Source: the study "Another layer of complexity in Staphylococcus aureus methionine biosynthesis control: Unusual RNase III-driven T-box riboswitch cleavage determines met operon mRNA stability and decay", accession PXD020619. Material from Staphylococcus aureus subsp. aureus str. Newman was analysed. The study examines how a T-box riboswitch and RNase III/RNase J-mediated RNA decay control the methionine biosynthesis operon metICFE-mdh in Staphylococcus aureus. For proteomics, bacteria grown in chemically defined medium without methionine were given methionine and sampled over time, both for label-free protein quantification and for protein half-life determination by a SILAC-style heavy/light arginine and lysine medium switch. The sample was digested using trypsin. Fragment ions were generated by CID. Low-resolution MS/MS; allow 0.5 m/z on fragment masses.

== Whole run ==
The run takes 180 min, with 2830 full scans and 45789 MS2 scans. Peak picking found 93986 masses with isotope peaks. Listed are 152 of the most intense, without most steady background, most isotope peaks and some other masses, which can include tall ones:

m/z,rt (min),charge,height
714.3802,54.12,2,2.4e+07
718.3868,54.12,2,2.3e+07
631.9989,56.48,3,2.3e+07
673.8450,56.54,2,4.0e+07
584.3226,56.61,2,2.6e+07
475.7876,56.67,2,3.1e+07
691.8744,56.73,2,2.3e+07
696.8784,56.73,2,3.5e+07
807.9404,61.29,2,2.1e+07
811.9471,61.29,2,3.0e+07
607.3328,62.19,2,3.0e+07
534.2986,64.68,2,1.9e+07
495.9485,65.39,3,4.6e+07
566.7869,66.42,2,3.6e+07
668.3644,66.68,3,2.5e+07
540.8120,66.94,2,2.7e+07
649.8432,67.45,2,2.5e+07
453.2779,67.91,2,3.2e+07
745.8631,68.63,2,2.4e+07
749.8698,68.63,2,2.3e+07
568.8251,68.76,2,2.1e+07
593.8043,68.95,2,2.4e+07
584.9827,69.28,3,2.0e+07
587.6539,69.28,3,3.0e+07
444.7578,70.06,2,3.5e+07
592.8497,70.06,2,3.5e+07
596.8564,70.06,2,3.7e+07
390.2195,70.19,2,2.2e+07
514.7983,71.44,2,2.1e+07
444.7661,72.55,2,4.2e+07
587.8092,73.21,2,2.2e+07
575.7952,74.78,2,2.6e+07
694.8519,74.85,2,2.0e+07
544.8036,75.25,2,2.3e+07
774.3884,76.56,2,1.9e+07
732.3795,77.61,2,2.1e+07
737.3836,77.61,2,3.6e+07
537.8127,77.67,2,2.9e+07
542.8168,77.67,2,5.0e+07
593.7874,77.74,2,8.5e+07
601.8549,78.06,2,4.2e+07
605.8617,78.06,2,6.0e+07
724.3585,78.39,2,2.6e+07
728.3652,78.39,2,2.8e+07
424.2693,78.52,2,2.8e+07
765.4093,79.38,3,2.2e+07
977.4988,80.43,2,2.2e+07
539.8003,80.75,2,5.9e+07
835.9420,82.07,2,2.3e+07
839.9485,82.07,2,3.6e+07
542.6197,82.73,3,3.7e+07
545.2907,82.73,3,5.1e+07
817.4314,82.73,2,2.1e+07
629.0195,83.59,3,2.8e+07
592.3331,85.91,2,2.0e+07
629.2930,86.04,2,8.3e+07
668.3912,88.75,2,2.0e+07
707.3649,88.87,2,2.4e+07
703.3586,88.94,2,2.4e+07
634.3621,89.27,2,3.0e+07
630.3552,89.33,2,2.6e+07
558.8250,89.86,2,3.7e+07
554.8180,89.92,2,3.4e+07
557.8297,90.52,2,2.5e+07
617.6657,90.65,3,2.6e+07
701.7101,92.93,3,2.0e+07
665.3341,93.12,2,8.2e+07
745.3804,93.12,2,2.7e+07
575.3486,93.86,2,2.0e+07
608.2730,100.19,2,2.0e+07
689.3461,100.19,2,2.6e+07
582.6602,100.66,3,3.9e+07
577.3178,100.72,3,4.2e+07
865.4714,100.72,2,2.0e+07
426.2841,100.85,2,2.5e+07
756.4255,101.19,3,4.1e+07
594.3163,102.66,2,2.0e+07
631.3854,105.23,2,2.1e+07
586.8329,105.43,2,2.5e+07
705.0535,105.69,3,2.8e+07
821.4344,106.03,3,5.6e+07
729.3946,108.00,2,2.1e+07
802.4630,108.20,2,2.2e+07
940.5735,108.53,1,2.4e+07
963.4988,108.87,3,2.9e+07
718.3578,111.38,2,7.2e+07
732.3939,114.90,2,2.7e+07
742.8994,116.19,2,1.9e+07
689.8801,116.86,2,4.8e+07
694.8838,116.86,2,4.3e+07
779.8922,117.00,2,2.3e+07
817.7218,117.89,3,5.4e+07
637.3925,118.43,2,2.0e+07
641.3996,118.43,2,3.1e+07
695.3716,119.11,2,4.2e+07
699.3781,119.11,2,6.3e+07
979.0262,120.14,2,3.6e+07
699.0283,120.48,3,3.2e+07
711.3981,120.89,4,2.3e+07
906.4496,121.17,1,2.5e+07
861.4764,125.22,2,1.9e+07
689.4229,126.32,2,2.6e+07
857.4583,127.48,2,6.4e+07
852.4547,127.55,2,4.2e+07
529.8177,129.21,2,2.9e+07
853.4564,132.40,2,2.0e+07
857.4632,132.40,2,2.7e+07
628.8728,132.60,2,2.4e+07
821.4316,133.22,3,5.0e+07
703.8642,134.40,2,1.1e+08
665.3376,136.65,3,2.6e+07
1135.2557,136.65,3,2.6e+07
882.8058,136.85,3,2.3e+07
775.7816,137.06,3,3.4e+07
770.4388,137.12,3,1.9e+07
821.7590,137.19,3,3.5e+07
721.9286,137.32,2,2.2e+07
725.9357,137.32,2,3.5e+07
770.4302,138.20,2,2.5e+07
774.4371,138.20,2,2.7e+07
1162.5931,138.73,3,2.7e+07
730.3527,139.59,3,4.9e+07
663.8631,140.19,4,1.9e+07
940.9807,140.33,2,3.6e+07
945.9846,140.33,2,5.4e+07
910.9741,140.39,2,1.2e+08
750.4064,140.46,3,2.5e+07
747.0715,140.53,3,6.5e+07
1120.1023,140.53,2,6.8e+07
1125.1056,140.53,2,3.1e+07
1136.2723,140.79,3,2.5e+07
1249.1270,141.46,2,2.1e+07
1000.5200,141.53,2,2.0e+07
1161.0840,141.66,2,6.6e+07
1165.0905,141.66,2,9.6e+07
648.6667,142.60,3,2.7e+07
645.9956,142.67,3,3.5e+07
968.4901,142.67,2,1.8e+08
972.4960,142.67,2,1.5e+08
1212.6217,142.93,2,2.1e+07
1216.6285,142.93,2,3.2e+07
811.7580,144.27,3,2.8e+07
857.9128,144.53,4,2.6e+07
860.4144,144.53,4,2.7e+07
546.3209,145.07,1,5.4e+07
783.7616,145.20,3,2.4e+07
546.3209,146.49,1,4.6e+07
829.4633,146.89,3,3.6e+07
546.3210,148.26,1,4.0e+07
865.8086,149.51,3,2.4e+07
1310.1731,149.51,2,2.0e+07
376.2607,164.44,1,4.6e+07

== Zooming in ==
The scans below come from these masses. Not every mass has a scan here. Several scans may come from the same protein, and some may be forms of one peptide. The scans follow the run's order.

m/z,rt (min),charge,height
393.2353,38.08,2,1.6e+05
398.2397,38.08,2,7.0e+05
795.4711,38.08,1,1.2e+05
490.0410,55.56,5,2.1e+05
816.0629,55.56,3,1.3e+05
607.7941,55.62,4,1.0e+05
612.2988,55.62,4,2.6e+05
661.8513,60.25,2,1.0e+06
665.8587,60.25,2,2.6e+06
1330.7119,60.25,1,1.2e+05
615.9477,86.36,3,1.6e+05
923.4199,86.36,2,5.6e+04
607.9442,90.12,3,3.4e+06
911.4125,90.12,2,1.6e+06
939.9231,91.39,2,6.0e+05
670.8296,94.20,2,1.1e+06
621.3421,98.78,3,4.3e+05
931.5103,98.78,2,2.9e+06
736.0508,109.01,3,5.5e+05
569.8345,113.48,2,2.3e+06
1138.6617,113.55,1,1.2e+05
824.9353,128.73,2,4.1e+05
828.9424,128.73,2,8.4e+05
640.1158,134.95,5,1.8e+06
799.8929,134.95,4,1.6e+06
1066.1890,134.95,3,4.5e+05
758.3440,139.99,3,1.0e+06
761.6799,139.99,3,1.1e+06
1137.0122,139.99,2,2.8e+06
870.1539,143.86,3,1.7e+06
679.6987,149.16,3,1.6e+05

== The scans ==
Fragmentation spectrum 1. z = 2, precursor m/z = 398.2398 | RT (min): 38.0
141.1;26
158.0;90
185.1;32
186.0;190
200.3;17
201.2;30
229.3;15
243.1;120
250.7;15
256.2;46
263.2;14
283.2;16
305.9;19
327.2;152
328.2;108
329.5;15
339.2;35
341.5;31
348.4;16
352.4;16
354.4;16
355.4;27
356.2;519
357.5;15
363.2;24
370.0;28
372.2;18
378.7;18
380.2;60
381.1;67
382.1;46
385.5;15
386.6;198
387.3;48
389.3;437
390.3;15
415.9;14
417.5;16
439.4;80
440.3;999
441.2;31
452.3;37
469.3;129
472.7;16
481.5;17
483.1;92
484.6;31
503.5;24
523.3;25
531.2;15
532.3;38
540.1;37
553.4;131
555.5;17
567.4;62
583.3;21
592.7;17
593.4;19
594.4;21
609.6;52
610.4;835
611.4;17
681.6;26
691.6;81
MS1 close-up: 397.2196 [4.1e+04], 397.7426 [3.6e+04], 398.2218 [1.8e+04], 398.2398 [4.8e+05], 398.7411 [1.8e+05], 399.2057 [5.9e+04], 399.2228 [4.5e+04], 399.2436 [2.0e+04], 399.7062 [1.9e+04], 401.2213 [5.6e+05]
Hits: {"NAGILAAR(+10)": 0.99}
Protein: N5-carboxyaminoimidazole ribonucleotide mutase (purE, A0A0H3K7Y1)
Fragment matches: 185.1 is y1; 256.2 is y2; 327.2 is y3; 440.3 is y4; 553.4 is y5; 610.4 is y6; 681.6 is y7; 186.0 is b2; 243.1 is b3; 356.2 is b4; 469.3 is b5; 339.2 is b4-NH3; 452.3 is b5-NH3; 523.3 is b6-NH3; 594.4 is b7-NH3; 158.0 is a2; 389.3 is precursor-H2O++; 441.2 is y4 iso1

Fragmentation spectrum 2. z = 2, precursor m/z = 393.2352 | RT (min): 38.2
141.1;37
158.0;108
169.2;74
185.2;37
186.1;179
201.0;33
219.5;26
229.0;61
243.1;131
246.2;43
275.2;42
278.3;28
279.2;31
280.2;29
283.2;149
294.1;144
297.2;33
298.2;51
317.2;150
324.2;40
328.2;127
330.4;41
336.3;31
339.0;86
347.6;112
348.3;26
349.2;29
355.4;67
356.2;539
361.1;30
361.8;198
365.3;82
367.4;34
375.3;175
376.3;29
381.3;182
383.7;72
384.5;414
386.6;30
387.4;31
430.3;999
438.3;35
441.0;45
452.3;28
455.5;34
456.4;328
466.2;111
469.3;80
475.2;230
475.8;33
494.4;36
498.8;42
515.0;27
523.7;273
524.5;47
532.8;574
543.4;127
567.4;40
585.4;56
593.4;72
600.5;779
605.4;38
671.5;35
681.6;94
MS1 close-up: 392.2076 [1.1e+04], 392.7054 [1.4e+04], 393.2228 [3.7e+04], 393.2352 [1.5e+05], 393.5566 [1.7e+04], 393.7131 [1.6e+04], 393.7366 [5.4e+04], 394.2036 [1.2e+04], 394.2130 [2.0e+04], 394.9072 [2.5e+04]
Compared with scan 1, this peptide measures about 10.01 Da lighter. Recurring here: that scan's b2, b3, b4 and b5. Moved by the same mass: scan 1's y2 to 246.2, y3 to 317.2, y4 to 430.3, y5 to 543.4, y6 to 600.5.
Hits: {"NAGILAAR": 0.99}
Protein: N5-carboxyaminoimidazole ribonucleotide mutase (purE, A0A0H3K7Y1)
Fragment matches: 246.2 is y2; 317.2 is y3; 430.3 is y4; 543.4 is y5; 600.5 is y6; 671.5 is y7; 186.1 is b2; 243.1 is b3; 356.2 is b4; 469.3 is b5; 169.2 is b2-NH3; 452.3 is b5-NH3; 593.4 is b7-H2O; 328.2 is a4; 158.0 is a2 or y1-NH3; 384.5 is precursor-H2O++

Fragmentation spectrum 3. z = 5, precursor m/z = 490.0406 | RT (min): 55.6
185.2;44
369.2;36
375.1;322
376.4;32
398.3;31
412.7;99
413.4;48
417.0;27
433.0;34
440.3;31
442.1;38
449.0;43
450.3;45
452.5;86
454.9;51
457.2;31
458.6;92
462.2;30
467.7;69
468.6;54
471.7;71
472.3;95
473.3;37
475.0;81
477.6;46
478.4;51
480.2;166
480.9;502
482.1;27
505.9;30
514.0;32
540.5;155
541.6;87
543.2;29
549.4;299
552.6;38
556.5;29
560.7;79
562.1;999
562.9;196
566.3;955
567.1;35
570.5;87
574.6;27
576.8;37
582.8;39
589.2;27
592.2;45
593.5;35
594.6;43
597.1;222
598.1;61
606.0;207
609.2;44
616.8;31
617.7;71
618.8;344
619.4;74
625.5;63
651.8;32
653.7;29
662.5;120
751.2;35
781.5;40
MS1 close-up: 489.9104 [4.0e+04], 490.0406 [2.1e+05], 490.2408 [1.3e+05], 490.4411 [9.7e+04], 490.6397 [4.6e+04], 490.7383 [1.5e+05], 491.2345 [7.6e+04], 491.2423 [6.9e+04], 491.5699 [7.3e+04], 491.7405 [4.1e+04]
Hits: {"AIVAHC(cam)EDNSLIYGGAMHEGK(+8)R(+10)": 0.90}
Protein: Dihydroorotase (pyrC, P65905)
Fragment matches: 452.5 is y8++; 480.9 is y9++; 618.8 is y11++; 781.5 is b7; 549.4 is b10++; 606.0 is b11++; 662.5 is b12++; 597.1 is b11-H2O++ or b11-NH3++

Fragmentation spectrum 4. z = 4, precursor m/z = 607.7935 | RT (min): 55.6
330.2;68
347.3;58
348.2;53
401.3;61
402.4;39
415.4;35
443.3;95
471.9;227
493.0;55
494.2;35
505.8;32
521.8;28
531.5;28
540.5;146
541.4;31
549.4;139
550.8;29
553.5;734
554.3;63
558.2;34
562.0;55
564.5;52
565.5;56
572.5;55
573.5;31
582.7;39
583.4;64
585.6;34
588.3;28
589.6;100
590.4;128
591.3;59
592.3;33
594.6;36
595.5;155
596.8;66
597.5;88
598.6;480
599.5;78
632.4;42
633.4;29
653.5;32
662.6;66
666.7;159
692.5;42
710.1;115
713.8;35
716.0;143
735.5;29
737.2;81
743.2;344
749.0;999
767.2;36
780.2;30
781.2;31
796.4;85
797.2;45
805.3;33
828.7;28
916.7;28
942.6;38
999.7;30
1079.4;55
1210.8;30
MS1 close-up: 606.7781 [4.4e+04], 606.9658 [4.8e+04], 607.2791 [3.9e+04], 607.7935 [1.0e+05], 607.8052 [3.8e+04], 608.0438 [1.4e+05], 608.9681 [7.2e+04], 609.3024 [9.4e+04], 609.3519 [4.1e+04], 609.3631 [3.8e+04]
Relative to scan 3, this peptide measures about 18.02 Da lighter. Shared peaks include that scan's b7 and b10++. Shifted by that mass, divided by the ion's charge: that scan's y8++ to 443.3, y9++ to 471.9.
Hits: {"AIVAHC(cam)EDNSLIYGGAMHEGKR": 0.99}
Protein: Dihydroorotase (pyrC, P65905)
Fragment matches: 443.3 is y8++; 471.9 is y9++; 553.5 is y10++; 666.7 is y12++; 710.1 is y13++; 716.0 is y19+++; 749.0 is y20+++; 781.2 is b7; 549.4 is b10++; 1079.4 is b10-H2O; 540.5 is b10-H2O++

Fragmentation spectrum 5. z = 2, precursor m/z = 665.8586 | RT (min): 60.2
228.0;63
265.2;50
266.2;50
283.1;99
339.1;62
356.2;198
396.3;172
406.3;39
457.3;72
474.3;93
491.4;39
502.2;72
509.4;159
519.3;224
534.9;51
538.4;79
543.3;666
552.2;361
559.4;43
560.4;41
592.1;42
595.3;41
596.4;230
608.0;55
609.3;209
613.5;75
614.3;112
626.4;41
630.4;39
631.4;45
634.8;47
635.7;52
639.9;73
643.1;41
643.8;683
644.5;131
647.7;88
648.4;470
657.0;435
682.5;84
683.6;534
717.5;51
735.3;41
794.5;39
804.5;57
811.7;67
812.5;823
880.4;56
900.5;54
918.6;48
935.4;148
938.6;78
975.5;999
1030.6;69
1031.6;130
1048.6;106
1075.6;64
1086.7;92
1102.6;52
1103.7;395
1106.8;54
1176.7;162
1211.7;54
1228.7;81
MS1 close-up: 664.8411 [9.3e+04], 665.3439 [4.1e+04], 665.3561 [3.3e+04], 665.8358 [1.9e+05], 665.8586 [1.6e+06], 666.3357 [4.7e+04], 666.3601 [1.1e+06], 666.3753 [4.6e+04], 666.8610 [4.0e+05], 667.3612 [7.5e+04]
Hits: {"LNQYESSLIQK(+8)": 0.99}
Protein: N5-carboxyaminoimidazole ribonucleotide mutase (purE, A0A0H3K7Y1)
Fragment matches: 283.1 is y2; 396.3 is y3; 509.4 is y4; 596.4 is y5; 683.6 is y6; 812.5 is y7; 975.5 is y8; 1103.7 is y9; 552.2 is y9++; 609.3 is y10++; 228.0 is b2; 356.2 is b3; 519.3 is b4; 648.4 is b5; 735.3 is b6; 935.4 is b8; 1048.6 is b9; 1176.7 is b10; 265.2 is y2-H2O; 266.2 is y2-NH3; 794.5 is y7-H2O; 1086.7 is y9-NH3; 543.3 is y9-H2O++; 339.1 is b3-NH3; 502.2 is b4-NH3; 630.4 is b5-H2O; 631.4 is b5-NH3; 717.5 is b6-H2O; 804.5 is b7-H2O; 918.6 is b8-NH3; 1030.6 is b9-H2O; 1031.6 is b9-NH3; 657.0 is precursor-H2O++

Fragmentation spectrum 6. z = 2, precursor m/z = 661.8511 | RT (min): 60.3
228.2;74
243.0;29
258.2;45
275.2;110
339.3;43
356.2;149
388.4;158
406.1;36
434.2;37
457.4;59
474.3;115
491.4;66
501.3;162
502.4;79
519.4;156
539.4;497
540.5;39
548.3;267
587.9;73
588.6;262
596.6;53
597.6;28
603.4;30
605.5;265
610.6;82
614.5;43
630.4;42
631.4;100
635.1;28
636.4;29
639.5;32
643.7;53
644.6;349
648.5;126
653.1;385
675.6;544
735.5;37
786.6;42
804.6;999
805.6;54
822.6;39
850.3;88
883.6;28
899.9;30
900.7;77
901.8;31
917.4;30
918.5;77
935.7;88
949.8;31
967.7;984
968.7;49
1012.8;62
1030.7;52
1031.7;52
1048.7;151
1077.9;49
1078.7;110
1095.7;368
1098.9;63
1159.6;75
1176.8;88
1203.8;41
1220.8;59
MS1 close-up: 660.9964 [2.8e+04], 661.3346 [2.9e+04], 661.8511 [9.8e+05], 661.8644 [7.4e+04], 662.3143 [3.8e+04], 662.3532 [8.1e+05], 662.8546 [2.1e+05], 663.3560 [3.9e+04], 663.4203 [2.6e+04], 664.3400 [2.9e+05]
Against scan 5, this peptide measures about 8.02 Da lighter. The peaks in common include scan 5's b2, b3, b4, b5, b6, b8, b9 and b10. Moved by the same mass: that scan's y2 to 275.2, y3 to 388.4, y5 to 588.6, y6 to 675.6, y7 to 804.6.
Hits: {"LNQYESSLIQK": 0.99}
Protein: N5-carboxyaminoimidazole ribonucleotide mutase (purE, A0A0H3K7Y1)
Fragment matches: 275.2 is y2; 388.4 is y3; 588.6 is y5; 675.6 is y6; 804.6 is y7; 967.7 is y8; 1095.7 is y9; 548.3 is y9++; 605.5 is y10++; 228.2 is b2; 356.2 is b3; 519.4 is b4; 648.5 is b5; 735.5 is b6; 822.6 is b7; 935.7 is b8; 1048.7 is b9; 1176.8 is b10; 258.2 is y2-NH3; 786.6 is y7-H2O; 1078.7 is y9-NH3; 539.4 is y9-H2O++; 339.3 is b3-NH3; 501.3 is b4-H2O; 630.4 is b5-H2O; 631.4 is b5-NH3; 918.5 is b8-NH3; 1030.7 is b9-H2O; 1031.7 is b9-NH3; 1159.6 is b10-NH3; 491.4 is a4; 653.1 is precursor-H2O++; 968.7 is y8 iso1

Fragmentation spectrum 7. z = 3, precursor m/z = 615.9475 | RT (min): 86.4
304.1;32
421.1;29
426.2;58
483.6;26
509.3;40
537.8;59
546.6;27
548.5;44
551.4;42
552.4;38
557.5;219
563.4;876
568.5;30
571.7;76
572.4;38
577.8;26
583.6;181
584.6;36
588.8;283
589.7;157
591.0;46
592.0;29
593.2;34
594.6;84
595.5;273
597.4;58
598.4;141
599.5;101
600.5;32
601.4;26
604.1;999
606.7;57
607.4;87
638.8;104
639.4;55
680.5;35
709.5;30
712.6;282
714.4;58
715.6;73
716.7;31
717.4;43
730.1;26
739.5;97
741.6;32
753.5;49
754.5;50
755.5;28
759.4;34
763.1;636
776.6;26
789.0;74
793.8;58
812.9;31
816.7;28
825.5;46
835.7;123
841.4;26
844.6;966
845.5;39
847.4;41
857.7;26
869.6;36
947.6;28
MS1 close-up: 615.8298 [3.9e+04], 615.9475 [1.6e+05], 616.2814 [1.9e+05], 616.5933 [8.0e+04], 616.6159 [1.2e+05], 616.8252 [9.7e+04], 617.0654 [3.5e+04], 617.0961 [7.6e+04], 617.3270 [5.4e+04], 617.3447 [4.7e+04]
Hits: {"GTYTM(ox)YFDHYAEVPK(+8)": 0.99}
Protein: Elongation factor G (fusA, P68790)
Fragment matches: 551.4 is y5; 714.4 is y6; 557.5 is y9++; 638.8 is y10++; 712.6 is y11++; 763.1 is y12++; 844.6 is y13++; 563.4 is y13+++; 739.5 is b12-H2O++

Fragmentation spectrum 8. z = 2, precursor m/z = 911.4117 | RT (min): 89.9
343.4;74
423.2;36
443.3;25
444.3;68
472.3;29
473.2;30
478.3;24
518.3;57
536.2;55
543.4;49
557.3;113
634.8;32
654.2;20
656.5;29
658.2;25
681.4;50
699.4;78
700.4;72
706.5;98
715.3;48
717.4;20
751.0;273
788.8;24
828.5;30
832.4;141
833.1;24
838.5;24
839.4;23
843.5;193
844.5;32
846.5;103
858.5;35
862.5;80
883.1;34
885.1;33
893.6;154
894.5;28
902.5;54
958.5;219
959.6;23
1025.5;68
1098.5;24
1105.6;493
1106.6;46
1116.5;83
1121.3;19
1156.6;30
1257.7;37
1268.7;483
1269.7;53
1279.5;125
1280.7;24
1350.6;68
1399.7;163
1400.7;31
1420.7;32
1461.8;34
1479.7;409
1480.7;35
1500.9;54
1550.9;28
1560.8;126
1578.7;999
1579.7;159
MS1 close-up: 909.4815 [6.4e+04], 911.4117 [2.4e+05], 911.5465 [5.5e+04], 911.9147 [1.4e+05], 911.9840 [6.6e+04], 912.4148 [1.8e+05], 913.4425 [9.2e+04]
Hits: {"GTYTMYFDHYAEVPK": 0.99}
Protein: Elongation factor G (fusA, P68790)
Fragment matches: 343.4 is y3; 472.3 is y4; 543.4 is y5; 706.5 is y6; 843.5 is y7; 958.5 is y8; 1105.6 is y9; 1268.7 is y10; 1399.7 is y11; 1500.9 is y12; 751.0 is y12++; 832.4 is y13++; 883.1 is y14++; 423.2 is b4; 717.4 is b6; 1116.5 is b9; 1279.5 is b10; 1350.6 is b11; 1479.7 is b12; 1578.7 is b13; 536.2 is b5-H2O; 699.4 is b6-H2O; 846.5 is b7-H2O; 1098.5 is b9-H2O; 1461.8 is b12-H2O; 1560.8 is b13-H2O; 902.5 is precursor-H2O++; 844.5 is y7 iso1; 959.6 is y8 iso1; 1106.6 is y9 iso1; 1269.7 is y10 iso1; 1280.7 is b10 iso1; 1400.7 is y11 iso1; 1480.7 is b12 iso1; 1579.7 is b13 iso1

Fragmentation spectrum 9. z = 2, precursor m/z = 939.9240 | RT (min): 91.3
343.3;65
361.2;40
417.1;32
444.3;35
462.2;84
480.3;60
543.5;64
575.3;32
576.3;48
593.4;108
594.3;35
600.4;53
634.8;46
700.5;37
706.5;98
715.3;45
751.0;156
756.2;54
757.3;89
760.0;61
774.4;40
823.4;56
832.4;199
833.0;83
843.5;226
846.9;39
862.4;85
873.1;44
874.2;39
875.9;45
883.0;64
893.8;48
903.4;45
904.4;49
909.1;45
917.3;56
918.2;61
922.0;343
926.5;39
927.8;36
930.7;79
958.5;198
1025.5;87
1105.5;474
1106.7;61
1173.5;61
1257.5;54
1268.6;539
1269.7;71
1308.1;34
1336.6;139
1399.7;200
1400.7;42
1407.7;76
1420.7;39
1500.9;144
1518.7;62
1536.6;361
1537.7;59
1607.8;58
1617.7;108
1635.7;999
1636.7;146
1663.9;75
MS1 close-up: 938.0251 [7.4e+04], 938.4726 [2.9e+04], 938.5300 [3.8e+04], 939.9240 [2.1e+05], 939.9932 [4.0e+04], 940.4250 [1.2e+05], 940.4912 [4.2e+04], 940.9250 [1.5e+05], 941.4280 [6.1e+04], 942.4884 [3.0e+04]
Relative to scan 8, the neutral mass is about 57.02 Da heavier. Recurring here: that scan's y8, y9, y10, y11, y12, y12++, y13++ and y14++. Moved by the same mass: scan 8's b4 to 480.3, b6 to 774.4, b9 to 1173.5, b10 to 1336.6, b11 to 1407.7.
Hits: {"(cam)-GTYTMYFDHYAEVPK": 0.80, "anything else": 0.20}
Protein: Elongation factor G (fusA, P68790), if the peptide is right
Fragment matches: 343.3 is y3; 543.5 is y5; 706.5 is y6; 843.5 is y7; 958.5 is y8; 1105.5 is y9; 1268.6 is y10; 634.8 is y10++; 1399.7 is y11; 700.5 is y11++; 1500.9 is y12; 751.0 is y12++; 1663.9 is y13; 832.4 is y13++; 883.0 is y14++; 480.3 is b4; 774.4 is b6; 1173.5 is b9; 1336.6 is b10; 1407.7 is b11; 1536.6 is b12; 1635.7 is b13; 823.4 is y13-H2O++; 361.2 is b3-H2O; 462.2 is b4-H2O; 593.4 is b5-H2O; 756.2 is b6-H2O; 757.3 is b6-NH3; 903.4 is b7-H2O; 904.4 is b7-NH3; 1518.7 is b12-H2O; 1617.7 is b13-H2O; 1607.8 is a13; 1106.7 is y9 iso1; 1269.7 is y10 iso1; 1400.7 is y11 iso1; 1537.7 is b12 iso1; 1636.7 is b13 iso1

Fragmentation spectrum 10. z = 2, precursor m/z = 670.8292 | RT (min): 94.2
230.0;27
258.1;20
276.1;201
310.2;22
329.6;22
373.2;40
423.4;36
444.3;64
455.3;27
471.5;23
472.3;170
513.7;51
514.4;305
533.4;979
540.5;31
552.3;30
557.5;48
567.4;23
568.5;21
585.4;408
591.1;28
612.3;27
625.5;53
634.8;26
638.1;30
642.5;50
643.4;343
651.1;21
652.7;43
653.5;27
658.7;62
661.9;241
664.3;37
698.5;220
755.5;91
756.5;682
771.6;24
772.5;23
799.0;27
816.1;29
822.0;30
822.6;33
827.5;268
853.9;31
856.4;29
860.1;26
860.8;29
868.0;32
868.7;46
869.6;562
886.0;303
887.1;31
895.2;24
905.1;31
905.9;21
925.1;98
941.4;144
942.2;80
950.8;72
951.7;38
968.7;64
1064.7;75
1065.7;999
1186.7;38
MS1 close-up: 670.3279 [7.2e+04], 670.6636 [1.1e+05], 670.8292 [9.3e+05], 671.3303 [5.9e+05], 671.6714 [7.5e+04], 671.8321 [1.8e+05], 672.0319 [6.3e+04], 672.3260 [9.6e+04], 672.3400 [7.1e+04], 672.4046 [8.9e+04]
Hits: {"C(cam)DPVILEPMMK(+8)": 0.99}
Protein: Elongation factor G (fusA, P68790)
Fragment matches: 514.4 is y4; 643.4 is y5; 756.5 is y6; 869.6 is y7; 968.7 is y8; 1065.7 is y9; 533.4 is y9++; 591.1 is y10++; 276.1 is b2; 373.2 is b3; 472.3 is b4; 585.4 is b5; 698.5 is b6; 827.5 is b7; 1186.7 is b10; 625.5 is y5-H2O; 258.1 is b2-H2O; 567.4 is b5-H2O; 444.3 is a4; 661.9 is precursor-H2O++

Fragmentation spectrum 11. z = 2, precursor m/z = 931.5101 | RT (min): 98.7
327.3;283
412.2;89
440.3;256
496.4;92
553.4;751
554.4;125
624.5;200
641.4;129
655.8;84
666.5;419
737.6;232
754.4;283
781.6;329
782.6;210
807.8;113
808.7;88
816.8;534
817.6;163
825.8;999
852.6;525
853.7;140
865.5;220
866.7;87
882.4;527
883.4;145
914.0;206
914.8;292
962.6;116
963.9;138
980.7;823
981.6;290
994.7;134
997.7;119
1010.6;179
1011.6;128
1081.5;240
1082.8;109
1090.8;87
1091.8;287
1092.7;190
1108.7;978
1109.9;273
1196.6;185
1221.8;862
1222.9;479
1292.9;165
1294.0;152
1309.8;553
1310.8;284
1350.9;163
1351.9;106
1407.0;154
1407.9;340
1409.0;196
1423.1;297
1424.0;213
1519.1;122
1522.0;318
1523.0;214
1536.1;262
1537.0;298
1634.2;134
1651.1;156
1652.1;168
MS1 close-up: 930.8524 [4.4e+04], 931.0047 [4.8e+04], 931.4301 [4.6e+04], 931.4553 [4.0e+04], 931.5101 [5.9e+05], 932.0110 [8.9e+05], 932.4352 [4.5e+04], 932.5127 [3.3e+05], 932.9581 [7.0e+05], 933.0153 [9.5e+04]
Hits: {"VLQNGELQQADILIDGK(+8)": 0.99}
Protein: Dihydroorotase (pyrC, P65905)
Fragment matches: 327.3 is y3; 440.3 is y4; 553.4 is y5; 666.5 is y6; 781.6 is y7; 852.6 is y8; 980.7 is y9; 1108.7 is y10; 1221.8 is y11; 1350.9 is y12; 1407.9 is y13; 1522.0 is y14; 825.8 is y15++; 641.4 is b6; 754.4 is b7; 1010.6 is b9; 1081.5 is b10; 1196.6 is b11; 1309.8 is b12; 1423.1 is b13; 1536.1 is b14; 1651.1 is b15; 962.6 is y9-H2O; 624.5 is b6-NH3; 737.6 is b7-NH3; 865.5 is b8-NH3; 1292.9 is b12-NH3; 882.4 is b8 or y16++; 554.4 is y5 iso1; 782.6 is y7 iso1; 853.7 is y8 iso1; 866.7 is b8-NH3 iso1; 981.6 is y9 iso1; 1011.6 is b9 iso1; 1109.9 is y10 iso1; 1222.9 is y11 iso1; 1294.0 is b12-NH3 iso1; 1310.8 is b12 iso1; 1351.9 is y12 iso1; 1409.0 is y13 iso1; 1424.0 is b13 iso1; 1523.0 is y14 iso1; 1537.0 is b14 iso1; 1652.1 is b15 iso1

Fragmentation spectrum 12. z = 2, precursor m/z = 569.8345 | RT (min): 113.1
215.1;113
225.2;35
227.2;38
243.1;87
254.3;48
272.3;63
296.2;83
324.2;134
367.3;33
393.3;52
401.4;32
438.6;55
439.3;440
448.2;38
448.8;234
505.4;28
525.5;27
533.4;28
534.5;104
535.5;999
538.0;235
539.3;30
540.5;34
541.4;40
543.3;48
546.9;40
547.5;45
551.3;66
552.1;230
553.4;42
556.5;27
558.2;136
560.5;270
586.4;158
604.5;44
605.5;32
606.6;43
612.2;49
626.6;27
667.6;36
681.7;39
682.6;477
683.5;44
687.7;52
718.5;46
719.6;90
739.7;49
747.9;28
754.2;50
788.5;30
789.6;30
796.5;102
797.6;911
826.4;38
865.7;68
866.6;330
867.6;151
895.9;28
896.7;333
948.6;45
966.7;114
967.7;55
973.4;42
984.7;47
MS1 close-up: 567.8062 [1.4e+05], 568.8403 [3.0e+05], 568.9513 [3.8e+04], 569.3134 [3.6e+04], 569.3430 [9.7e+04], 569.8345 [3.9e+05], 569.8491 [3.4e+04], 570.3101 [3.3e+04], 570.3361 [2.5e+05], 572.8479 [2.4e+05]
Hits: {"ELVDFPALVK(+8)": 0.99}
Protein: Dihydroorotase (pyrC, P65905)
Fragment matches: 254.3 is y2; 367.3 is y3; 535.5 is y5; 682.6 is y6; 797.6 is y7; 896.7 is y8; 448.8 is y8++; 243.1 is b2; 604.5 is b5; 984.7 is b9; 225.2 is b2-H2O; 324.2 is b3-H2O; 439.3 is b4-H2O; 586.4 is b5-H2O; 966.7 is b9-H2O; 215.1 is a2; 967.7 is b9-H2O iso1

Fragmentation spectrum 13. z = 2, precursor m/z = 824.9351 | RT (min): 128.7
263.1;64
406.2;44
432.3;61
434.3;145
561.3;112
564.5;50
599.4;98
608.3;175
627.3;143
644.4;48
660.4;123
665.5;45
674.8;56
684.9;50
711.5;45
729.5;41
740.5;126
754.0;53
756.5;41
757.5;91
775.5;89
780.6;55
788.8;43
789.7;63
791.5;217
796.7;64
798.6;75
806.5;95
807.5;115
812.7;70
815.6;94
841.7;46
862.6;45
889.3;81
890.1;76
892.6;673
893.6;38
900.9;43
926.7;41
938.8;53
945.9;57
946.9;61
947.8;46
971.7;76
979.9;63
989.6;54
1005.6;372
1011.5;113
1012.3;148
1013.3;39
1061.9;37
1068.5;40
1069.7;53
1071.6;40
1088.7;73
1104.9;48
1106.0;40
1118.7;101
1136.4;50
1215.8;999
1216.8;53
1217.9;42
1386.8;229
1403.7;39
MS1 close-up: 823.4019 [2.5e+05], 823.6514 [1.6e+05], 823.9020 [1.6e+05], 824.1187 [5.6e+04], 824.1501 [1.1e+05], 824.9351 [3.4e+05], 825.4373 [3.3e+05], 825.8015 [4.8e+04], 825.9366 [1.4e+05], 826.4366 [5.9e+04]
Hits: {"VYGNPILTMVEGEVK": 0.99}
Protein: Dihydroorotase (pyrC, P65905)
Fragment matches: 432.3 is y4; 561.3 is y5; 660.4 is y6; 791.5 is y7; 892.6 is y8; 1005.6 is y9; 1118.7 is y10; 1215.8 is y11; 608.3 is y11++; 665.5 is y12++; 1386.8 is y13; 775.5 is y14++; 263.1 is b2; 434.3 is b4; 644.4 is b6; 757.5 is b7; 989.6 is b9; 1088.7 is b10; 1403.7 is b13; 599.4 is y11-H2O++; 627.3 is b6-NH3; 740.5 is b7-NH3; 971.7 is b9-H2O; 1071.6 is b10-NH3; 406.2 is a4; 729.5 is a7; 893.6 is y8 iso1; 1216.8 is y11 iso1

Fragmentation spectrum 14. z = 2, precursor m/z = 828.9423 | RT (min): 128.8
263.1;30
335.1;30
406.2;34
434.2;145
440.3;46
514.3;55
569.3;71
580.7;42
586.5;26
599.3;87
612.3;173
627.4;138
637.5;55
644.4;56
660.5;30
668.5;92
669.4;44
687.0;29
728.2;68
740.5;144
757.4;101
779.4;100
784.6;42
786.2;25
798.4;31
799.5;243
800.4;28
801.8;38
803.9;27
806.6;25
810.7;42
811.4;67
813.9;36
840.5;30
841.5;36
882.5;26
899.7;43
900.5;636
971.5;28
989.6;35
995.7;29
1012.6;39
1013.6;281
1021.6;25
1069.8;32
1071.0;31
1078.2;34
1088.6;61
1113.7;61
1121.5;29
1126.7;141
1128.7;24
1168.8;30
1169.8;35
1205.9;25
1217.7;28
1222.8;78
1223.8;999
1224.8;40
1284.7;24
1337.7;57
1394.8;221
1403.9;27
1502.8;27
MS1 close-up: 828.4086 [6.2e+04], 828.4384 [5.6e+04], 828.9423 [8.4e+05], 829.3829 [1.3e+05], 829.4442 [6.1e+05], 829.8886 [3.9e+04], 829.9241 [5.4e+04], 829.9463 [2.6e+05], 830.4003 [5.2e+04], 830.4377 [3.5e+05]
Against scan 13, the neutral mass is about 8.01 Da heavier. Recurring here: that scan's b2, b4, b6, b7, b9, b10 and b13. Shifted by that mass: scan 13's y4 to 440.3, y5 to 569.3, y6 to 668.5, y7 to 799.5, y8 to 900.5.
Hits: {"VYGNPILTMVEGEVK(+8)": 0.99}
Protein: Dihydroorotase (pyrC, P65905)
Fragment matches: 440.3 is y4; 569.3 is y5; 668.5 is y6; 799.5 is y7; 900.5 is y8; 1013.6 is y9; 1126.7 is y10; 1223.8 is y11; 612.3 is y11++; 1337.7 is y12; 1394.8 is y13; 779.4 is y14++; 263.1 is b2; 434.2 is b4; 644.4 is b6; 757.4 is b7; 989.6 is b9; 1088.6 is b10; 1217.7 is b11; 1403.9 is b13; 1502.8 is b14; 882.5 is y8-H2O; 514.3 is b5-NH3; 627.4 is b6-NH3; 740.5 is b7-NH3; 840.5 is b8-H2O; 841.5 is b8-NH3; 971.5 is b9-H2O; 406.2 is a4; 800.4 is y7 iso1; 1224.8 is y11 iso1

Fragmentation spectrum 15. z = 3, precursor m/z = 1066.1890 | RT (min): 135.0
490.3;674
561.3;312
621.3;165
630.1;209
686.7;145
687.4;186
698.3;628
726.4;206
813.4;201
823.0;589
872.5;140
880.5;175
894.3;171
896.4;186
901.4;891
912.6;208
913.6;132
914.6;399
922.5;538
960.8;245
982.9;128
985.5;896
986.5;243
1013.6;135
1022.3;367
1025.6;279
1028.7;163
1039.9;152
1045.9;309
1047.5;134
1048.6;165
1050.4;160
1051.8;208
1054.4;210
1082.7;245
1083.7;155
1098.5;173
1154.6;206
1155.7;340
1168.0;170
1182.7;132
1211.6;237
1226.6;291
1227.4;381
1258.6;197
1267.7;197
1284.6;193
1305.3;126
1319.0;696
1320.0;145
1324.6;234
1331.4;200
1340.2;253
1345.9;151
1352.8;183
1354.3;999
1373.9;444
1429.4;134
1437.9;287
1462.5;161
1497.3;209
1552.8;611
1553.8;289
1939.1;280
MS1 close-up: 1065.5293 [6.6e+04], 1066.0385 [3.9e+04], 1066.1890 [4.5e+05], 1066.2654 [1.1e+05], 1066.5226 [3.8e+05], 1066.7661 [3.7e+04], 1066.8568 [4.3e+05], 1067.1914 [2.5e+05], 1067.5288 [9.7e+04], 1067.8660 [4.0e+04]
Hits: {"STEDR(+10)EALLEGLLDGTIDC(cam)IATDHAPHAR(+10)": 0.99}
Protein: Dihydroorotase (pyrC, P65905)
Fragment matches: 490.3 is y4; 561.3 is y5; 698.3 is y6; 813.4 is y7; 914.6 is y8; 985.5 is y9; 1098.5 is y10; 1258.6 is y11; 630.1 is y11++; 1373.9 is y12; 687.4 is y12++; 823.0 is y15++; 880.5 is y16++; 1022.3 is y19++; 922.5 is y25+++; 1025.6 is b9; 1154.6 is b10; 1211.6 is b11; 1324.6 is b12; 1437.9 is b13; 1552.8 is b14; 1939.1 is b18; 1050.4 is b19++; 1319.0 is b24++; 1354.3 is b25++; 896.4 is y8-H2O; 1462.5 is b27-H2O++; 912.6 is b8 or b17++; 986.5 is y9 iso1; 1553.8 is b14 iso1

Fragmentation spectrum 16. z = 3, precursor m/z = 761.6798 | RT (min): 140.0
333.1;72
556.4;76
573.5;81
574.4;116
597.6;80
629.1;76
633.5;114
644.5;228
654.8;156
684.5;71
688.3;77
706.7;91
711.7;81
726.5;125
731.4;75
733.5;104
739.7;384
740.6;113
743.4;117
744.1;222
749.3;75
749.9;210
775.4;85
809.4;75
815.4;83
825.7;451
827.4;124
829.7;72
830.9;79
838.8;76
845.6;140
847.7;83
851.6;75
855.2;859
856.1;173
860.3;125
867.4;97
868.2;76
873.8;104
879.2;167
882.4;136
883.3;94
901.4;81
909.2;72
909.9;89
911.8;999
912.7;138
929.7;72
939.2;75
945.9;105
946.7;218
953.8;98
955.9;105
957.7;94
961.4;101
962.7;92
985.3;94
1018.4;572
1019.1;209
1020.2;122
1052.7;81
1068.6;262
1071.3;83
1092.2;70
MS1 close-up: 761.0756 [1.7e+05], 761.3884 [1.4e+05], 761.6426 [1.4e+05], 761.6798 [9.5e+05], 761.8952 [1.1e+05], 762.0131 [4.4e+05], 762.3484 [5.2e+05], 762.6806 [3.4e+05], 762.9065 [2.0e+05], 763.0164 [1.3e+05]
Hits: {"VTIEMPEEYMGDIMGDVTSR(+10)": 0.35, "anything else": 0.65}
Protein: Elongation factor G (fusA, P68790), if the peptide is right
Fragment matches: 644.5 is y6; 775.4 is y7; 855.2 is y15++; 574.4 is b5; 955.9 is b17++; 556.4 is b5-H2O

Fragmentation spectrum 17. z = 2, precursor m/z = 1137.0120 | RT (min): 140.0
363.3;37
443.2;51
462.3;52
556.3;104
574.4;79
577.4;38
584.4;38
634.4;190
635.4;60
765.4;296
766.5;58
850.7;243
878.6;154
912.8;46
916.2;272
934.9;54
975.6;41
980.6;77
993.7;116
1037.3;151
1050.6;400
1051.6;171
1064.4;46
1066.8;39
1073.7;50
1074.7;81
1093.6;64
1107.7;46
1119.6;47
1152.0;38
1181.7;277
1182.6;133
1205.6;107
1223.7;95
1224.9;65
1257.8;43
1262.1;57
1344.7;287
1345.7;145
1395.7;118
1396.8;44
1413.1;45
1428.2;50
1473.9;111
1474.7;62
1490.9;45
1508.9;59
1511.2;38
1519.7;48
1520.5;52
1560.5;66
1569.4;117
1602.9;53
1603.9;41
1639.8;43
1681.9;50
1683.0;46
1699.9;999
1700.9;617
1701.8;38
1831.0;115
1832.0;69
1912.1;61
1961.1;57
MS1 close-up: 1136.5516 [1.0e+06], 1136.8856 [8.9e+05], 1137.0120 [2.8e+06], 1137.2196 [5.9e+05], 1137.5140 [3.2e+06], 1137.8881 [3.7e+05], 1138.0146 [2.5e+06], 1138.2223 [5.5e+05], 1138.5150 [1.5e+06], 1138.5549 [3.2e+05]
Hits: {"VTIEMPEEYMGDIMGDVTSR": 0.99}
Protein: Elongation factor G (fusA, P68790)
Fragment matches: 363.3 is y3; 462.3 is y4; 577.4 is y5; 634.4 is y6; 765.4 is y7; 878.6 is y8; 993.7 is y9; 1050.6 is y10; 1181.7 is y11; 1344.7 is y12; 1473.9 is y13; 1602.9 is y14; 1699.9 is y15; 850.7 is y15++; 1831.0 is y16; 916.2 is y16++; 980.6 is y17++; 1037.3 is y18++; 443.2 is b4; 574.4 is b5; 1223.7 is b10; 1395.7 is b12; 1508.9 is b13; 1639.8 is b14; 975.6 is y9-H2O; 1681.9 is y15-H2O; 556.3 is b5-H2O; 1074.7 is b9-H2O; 1205.6 is b10-H2O; 1490.9 is b13-H2O; 635.4 is y6 iso1; 766.5 is y7 iso1; 1051.6 is y10 iso1; 1182.6 is y11 iso1; 1224.9 is b10 iso1; 1345.7 is y12 iso1; 1396.8 is b12 iso1; 1474.7 is y13 iso1; 1603.9 is y14 iso1; 1683.0 is y15-H2O iso1; 1700.9 is y15 iso1; 1832.0 is y16 iso1

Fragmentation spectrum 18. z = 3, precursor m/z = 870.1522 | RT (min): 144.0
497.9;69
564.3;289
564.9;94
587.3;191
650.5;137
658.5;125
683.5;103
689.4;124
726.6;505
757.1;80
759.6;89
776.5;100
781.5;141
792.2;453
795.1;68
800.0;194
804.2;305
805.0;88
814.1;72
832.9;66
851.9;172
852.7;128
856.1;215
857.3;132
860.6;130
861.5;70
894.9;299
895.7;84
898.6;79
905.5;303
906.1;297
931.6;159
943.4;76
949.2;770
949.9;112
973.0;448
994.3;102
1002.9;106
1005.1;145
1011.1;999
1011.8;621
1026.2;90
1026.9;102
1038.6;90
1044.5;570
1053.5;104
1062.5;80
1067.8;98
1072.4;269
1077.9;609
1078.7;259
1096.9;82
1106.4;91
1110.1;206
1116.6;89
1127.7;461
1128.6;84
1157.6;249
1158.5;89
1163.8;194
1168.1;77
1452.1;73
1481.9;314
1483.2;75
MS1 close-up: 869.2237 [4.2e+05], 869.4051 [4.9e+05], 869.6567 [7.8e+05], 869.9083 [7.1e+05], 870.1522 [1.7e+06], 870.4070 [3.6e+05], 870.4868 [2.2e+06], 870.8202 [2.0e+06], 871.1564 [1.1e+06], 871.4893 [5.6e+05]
Hits: {"GIDSLLSIVQMPGGIPVATTAIGAAGAK": 0.45, "GLDSLLSIVQMPGGIPVATTAIGAAGAK": 0.45}
The I/L forms fit the peaks equally well.
Protein: N5-carboxyaminoimidazole ribonucleotide mutase (purE, A0A0H3K7Y1)
Fragment matches for the leading candidate: 587.3 is y7; 658.5 is y8; 759.6 is y9; 860.6 is y10; 931.6 is y11; 1127.7 is y13; 1452.1 is y17; 726.6 is y17++; 792.2 is y18++; 856.1 is y19++; 905.5 is y20++; 1062.5 is y23++; 898.6 is b9; 1157.6 is b11; 1481.9 is b15; 1011.8 is b21++; 1096.9 is b23++; 861.5 is y10 iso1; 1128.6 is y13 iso1; 1158.5 is b11 iso1

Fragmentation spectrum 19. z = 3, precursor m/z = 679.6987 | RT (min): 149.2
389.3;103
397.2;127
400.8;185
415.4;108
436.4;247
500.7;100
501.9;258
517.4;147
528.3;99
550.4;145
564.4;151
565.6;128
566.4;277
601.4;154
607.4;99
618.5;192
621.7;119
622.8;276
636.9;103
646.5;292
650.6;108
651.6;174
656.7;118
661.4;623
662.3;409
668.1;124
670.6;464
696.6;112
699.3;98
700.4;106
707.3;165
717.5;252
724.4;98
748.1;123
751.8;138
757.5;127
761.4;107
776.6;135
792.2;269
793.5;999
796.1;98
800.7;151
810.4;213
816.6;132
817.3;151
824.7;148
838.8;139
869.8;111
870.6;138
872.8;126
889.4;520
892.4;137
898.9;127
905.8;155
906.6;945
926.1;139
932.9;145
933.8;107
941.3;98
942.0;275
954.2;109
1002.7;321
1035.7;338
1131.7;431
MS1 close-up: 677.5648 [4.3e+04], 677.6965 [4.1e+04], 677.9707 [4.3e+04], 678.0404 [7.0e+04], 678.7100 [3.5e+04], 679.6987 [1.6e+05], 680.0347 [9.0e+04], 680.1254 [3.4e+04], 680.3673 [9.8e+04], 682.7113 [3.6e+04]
Hits: {"QLNYVVTAIEIFEQYAK(+8)": 0.99}
Protein: phosphomevalonate kinase (mvaK2, A0A0H3K785)
Fragment matches: 389.3 is y3; 517.4 is y4; 646.5 is y5; 793.5 is y6; 906.6 is y7; 1035.7 is y8; 898.9 is y15++; 618.5 is b5; 717.5 is b6; 1002.7 is b9; 501.9 is b9++; 1131.7 is b10; 696.6 is b12++; 942.0 is b16++; 601.4 is b5-NH3 or y10-H2O++

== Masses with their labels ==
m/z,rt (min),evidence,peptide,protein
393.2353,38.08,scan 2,NAGILAAR,purE
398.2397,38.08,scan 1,NAGILAAR(+10),purE
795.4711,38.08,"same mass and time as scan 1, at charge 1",NAGILAAR(+10),purE
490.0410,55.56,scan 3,AIVAHC(cam)EDNSLIYGGAMHEGK(+8)R(+10),pyrC
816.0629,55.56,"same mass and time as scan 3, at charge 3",AIVAHC(cam)EDNSLIYGGAMHEGK(+8)R(+10),pyrC
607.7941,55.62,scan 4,AIVAHC(cam)EDNSLIYGGAMHEGKR,pyrC
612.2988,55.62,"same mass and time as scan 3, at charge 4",AIVAHC(cam)EDNSLIYGGAMHEGK(+8)R(+10),pyrC
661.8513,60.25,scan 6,LNQYESSLIQK,purE
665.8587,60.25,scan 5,LNQYESSLIQK(+8),purE
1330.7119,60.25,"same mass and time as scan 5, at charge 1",LNQYESSLIQK(+8),purE
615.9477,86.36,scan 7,GTYTM(ox)YFDHYAEVPK(+8),fusA
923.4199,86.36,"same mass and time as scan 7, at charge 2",GTYTM(ox)YFDHYAEVPK(+8),fusA
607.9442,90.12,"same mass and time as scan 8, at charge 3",GTYTMYFDHYAEVPK,fusA
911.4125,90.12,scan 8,GTYTMYFDHYAEVPK,fusA
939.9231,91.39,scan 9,(cam)-GTYTMYFDHYAEVPK (uncertain),"fusA, if the peptide is right"
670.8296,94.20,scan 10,C(cam)DPVILEPMMK(+8),fusA
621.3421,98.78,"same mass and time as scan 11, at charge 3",VLQNGELQQADILIDGK(+8),pyrC
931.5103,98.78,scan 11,VLQNGELQQADILIDGK(+8),pyrC
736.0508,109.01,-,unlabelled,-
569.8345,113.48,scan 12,ELVDFPALVK(+8),pyrC
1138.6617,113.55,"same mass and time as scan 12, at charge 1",ELVDFPALVK(+8),pyrC
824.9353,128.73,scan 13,VYGNPILTMVEGEVK,pyrC
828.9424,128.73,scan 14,VYGNPILTMVEGEVK(+8),pyrC
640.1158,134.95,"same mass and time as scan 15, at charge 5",STEDR(+10)EALLEGLLDGTIDC(cam)IATDHAPHAR(+10),pyrC
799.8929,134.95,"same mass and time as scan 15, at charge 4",STEDR(+10)EALLEGLLDGTIDC(cam)IATDHAPHAR(+10),pyrC
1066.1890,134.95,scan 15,STEDR(+10)EALLEGLLDGTIDC(cam)IATDHAPHAR(+10),pyrC
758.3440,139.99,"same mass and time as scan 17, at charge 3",VTIEMPEEYMGDIMGDVTSR,fusA
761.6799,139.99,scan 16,VTIEMPEEYMGDIMGDVTSR(+10) (only a guess),"fusA, if the peptide is right"
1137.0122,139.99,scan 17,VTIEMPEEYMGDIMGDVTSR,fusA
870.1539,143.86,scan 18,GIDSLLSIVQMPGGIPVATTAIGAAGAK (I or L uncertain),purE
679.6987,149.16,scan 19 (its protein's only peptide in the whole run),QLNYVVTAIEIFEQYAK(+8),mvaK2 (rests on one peptide)

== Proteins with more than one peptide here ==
- Scans 1, 2, 5, 6 and 18: 3 peptides of N5-carboxyaminoimidazole ribonucleotide mutase (purE, A0A0H3K7Y1). These scans cover residues 93-128 and 141-151 of its 160 residues.
- Scans 3, 4, 11, 12, 13, 14 and 15: 5 peptides of Dihydroorotase (pyrC, P65905). These scans cover residues 9-25, 132-141, 173-194, 281-309 and 405-419 of its 424 residues.
- Scans 7, 8, 10 and 17: 3 peptides of Elongation factor G (fusA, P68790). These scans cover residues 596-626 and 666-680 of its 693 residues. Scans 9 and 16 may belong here too.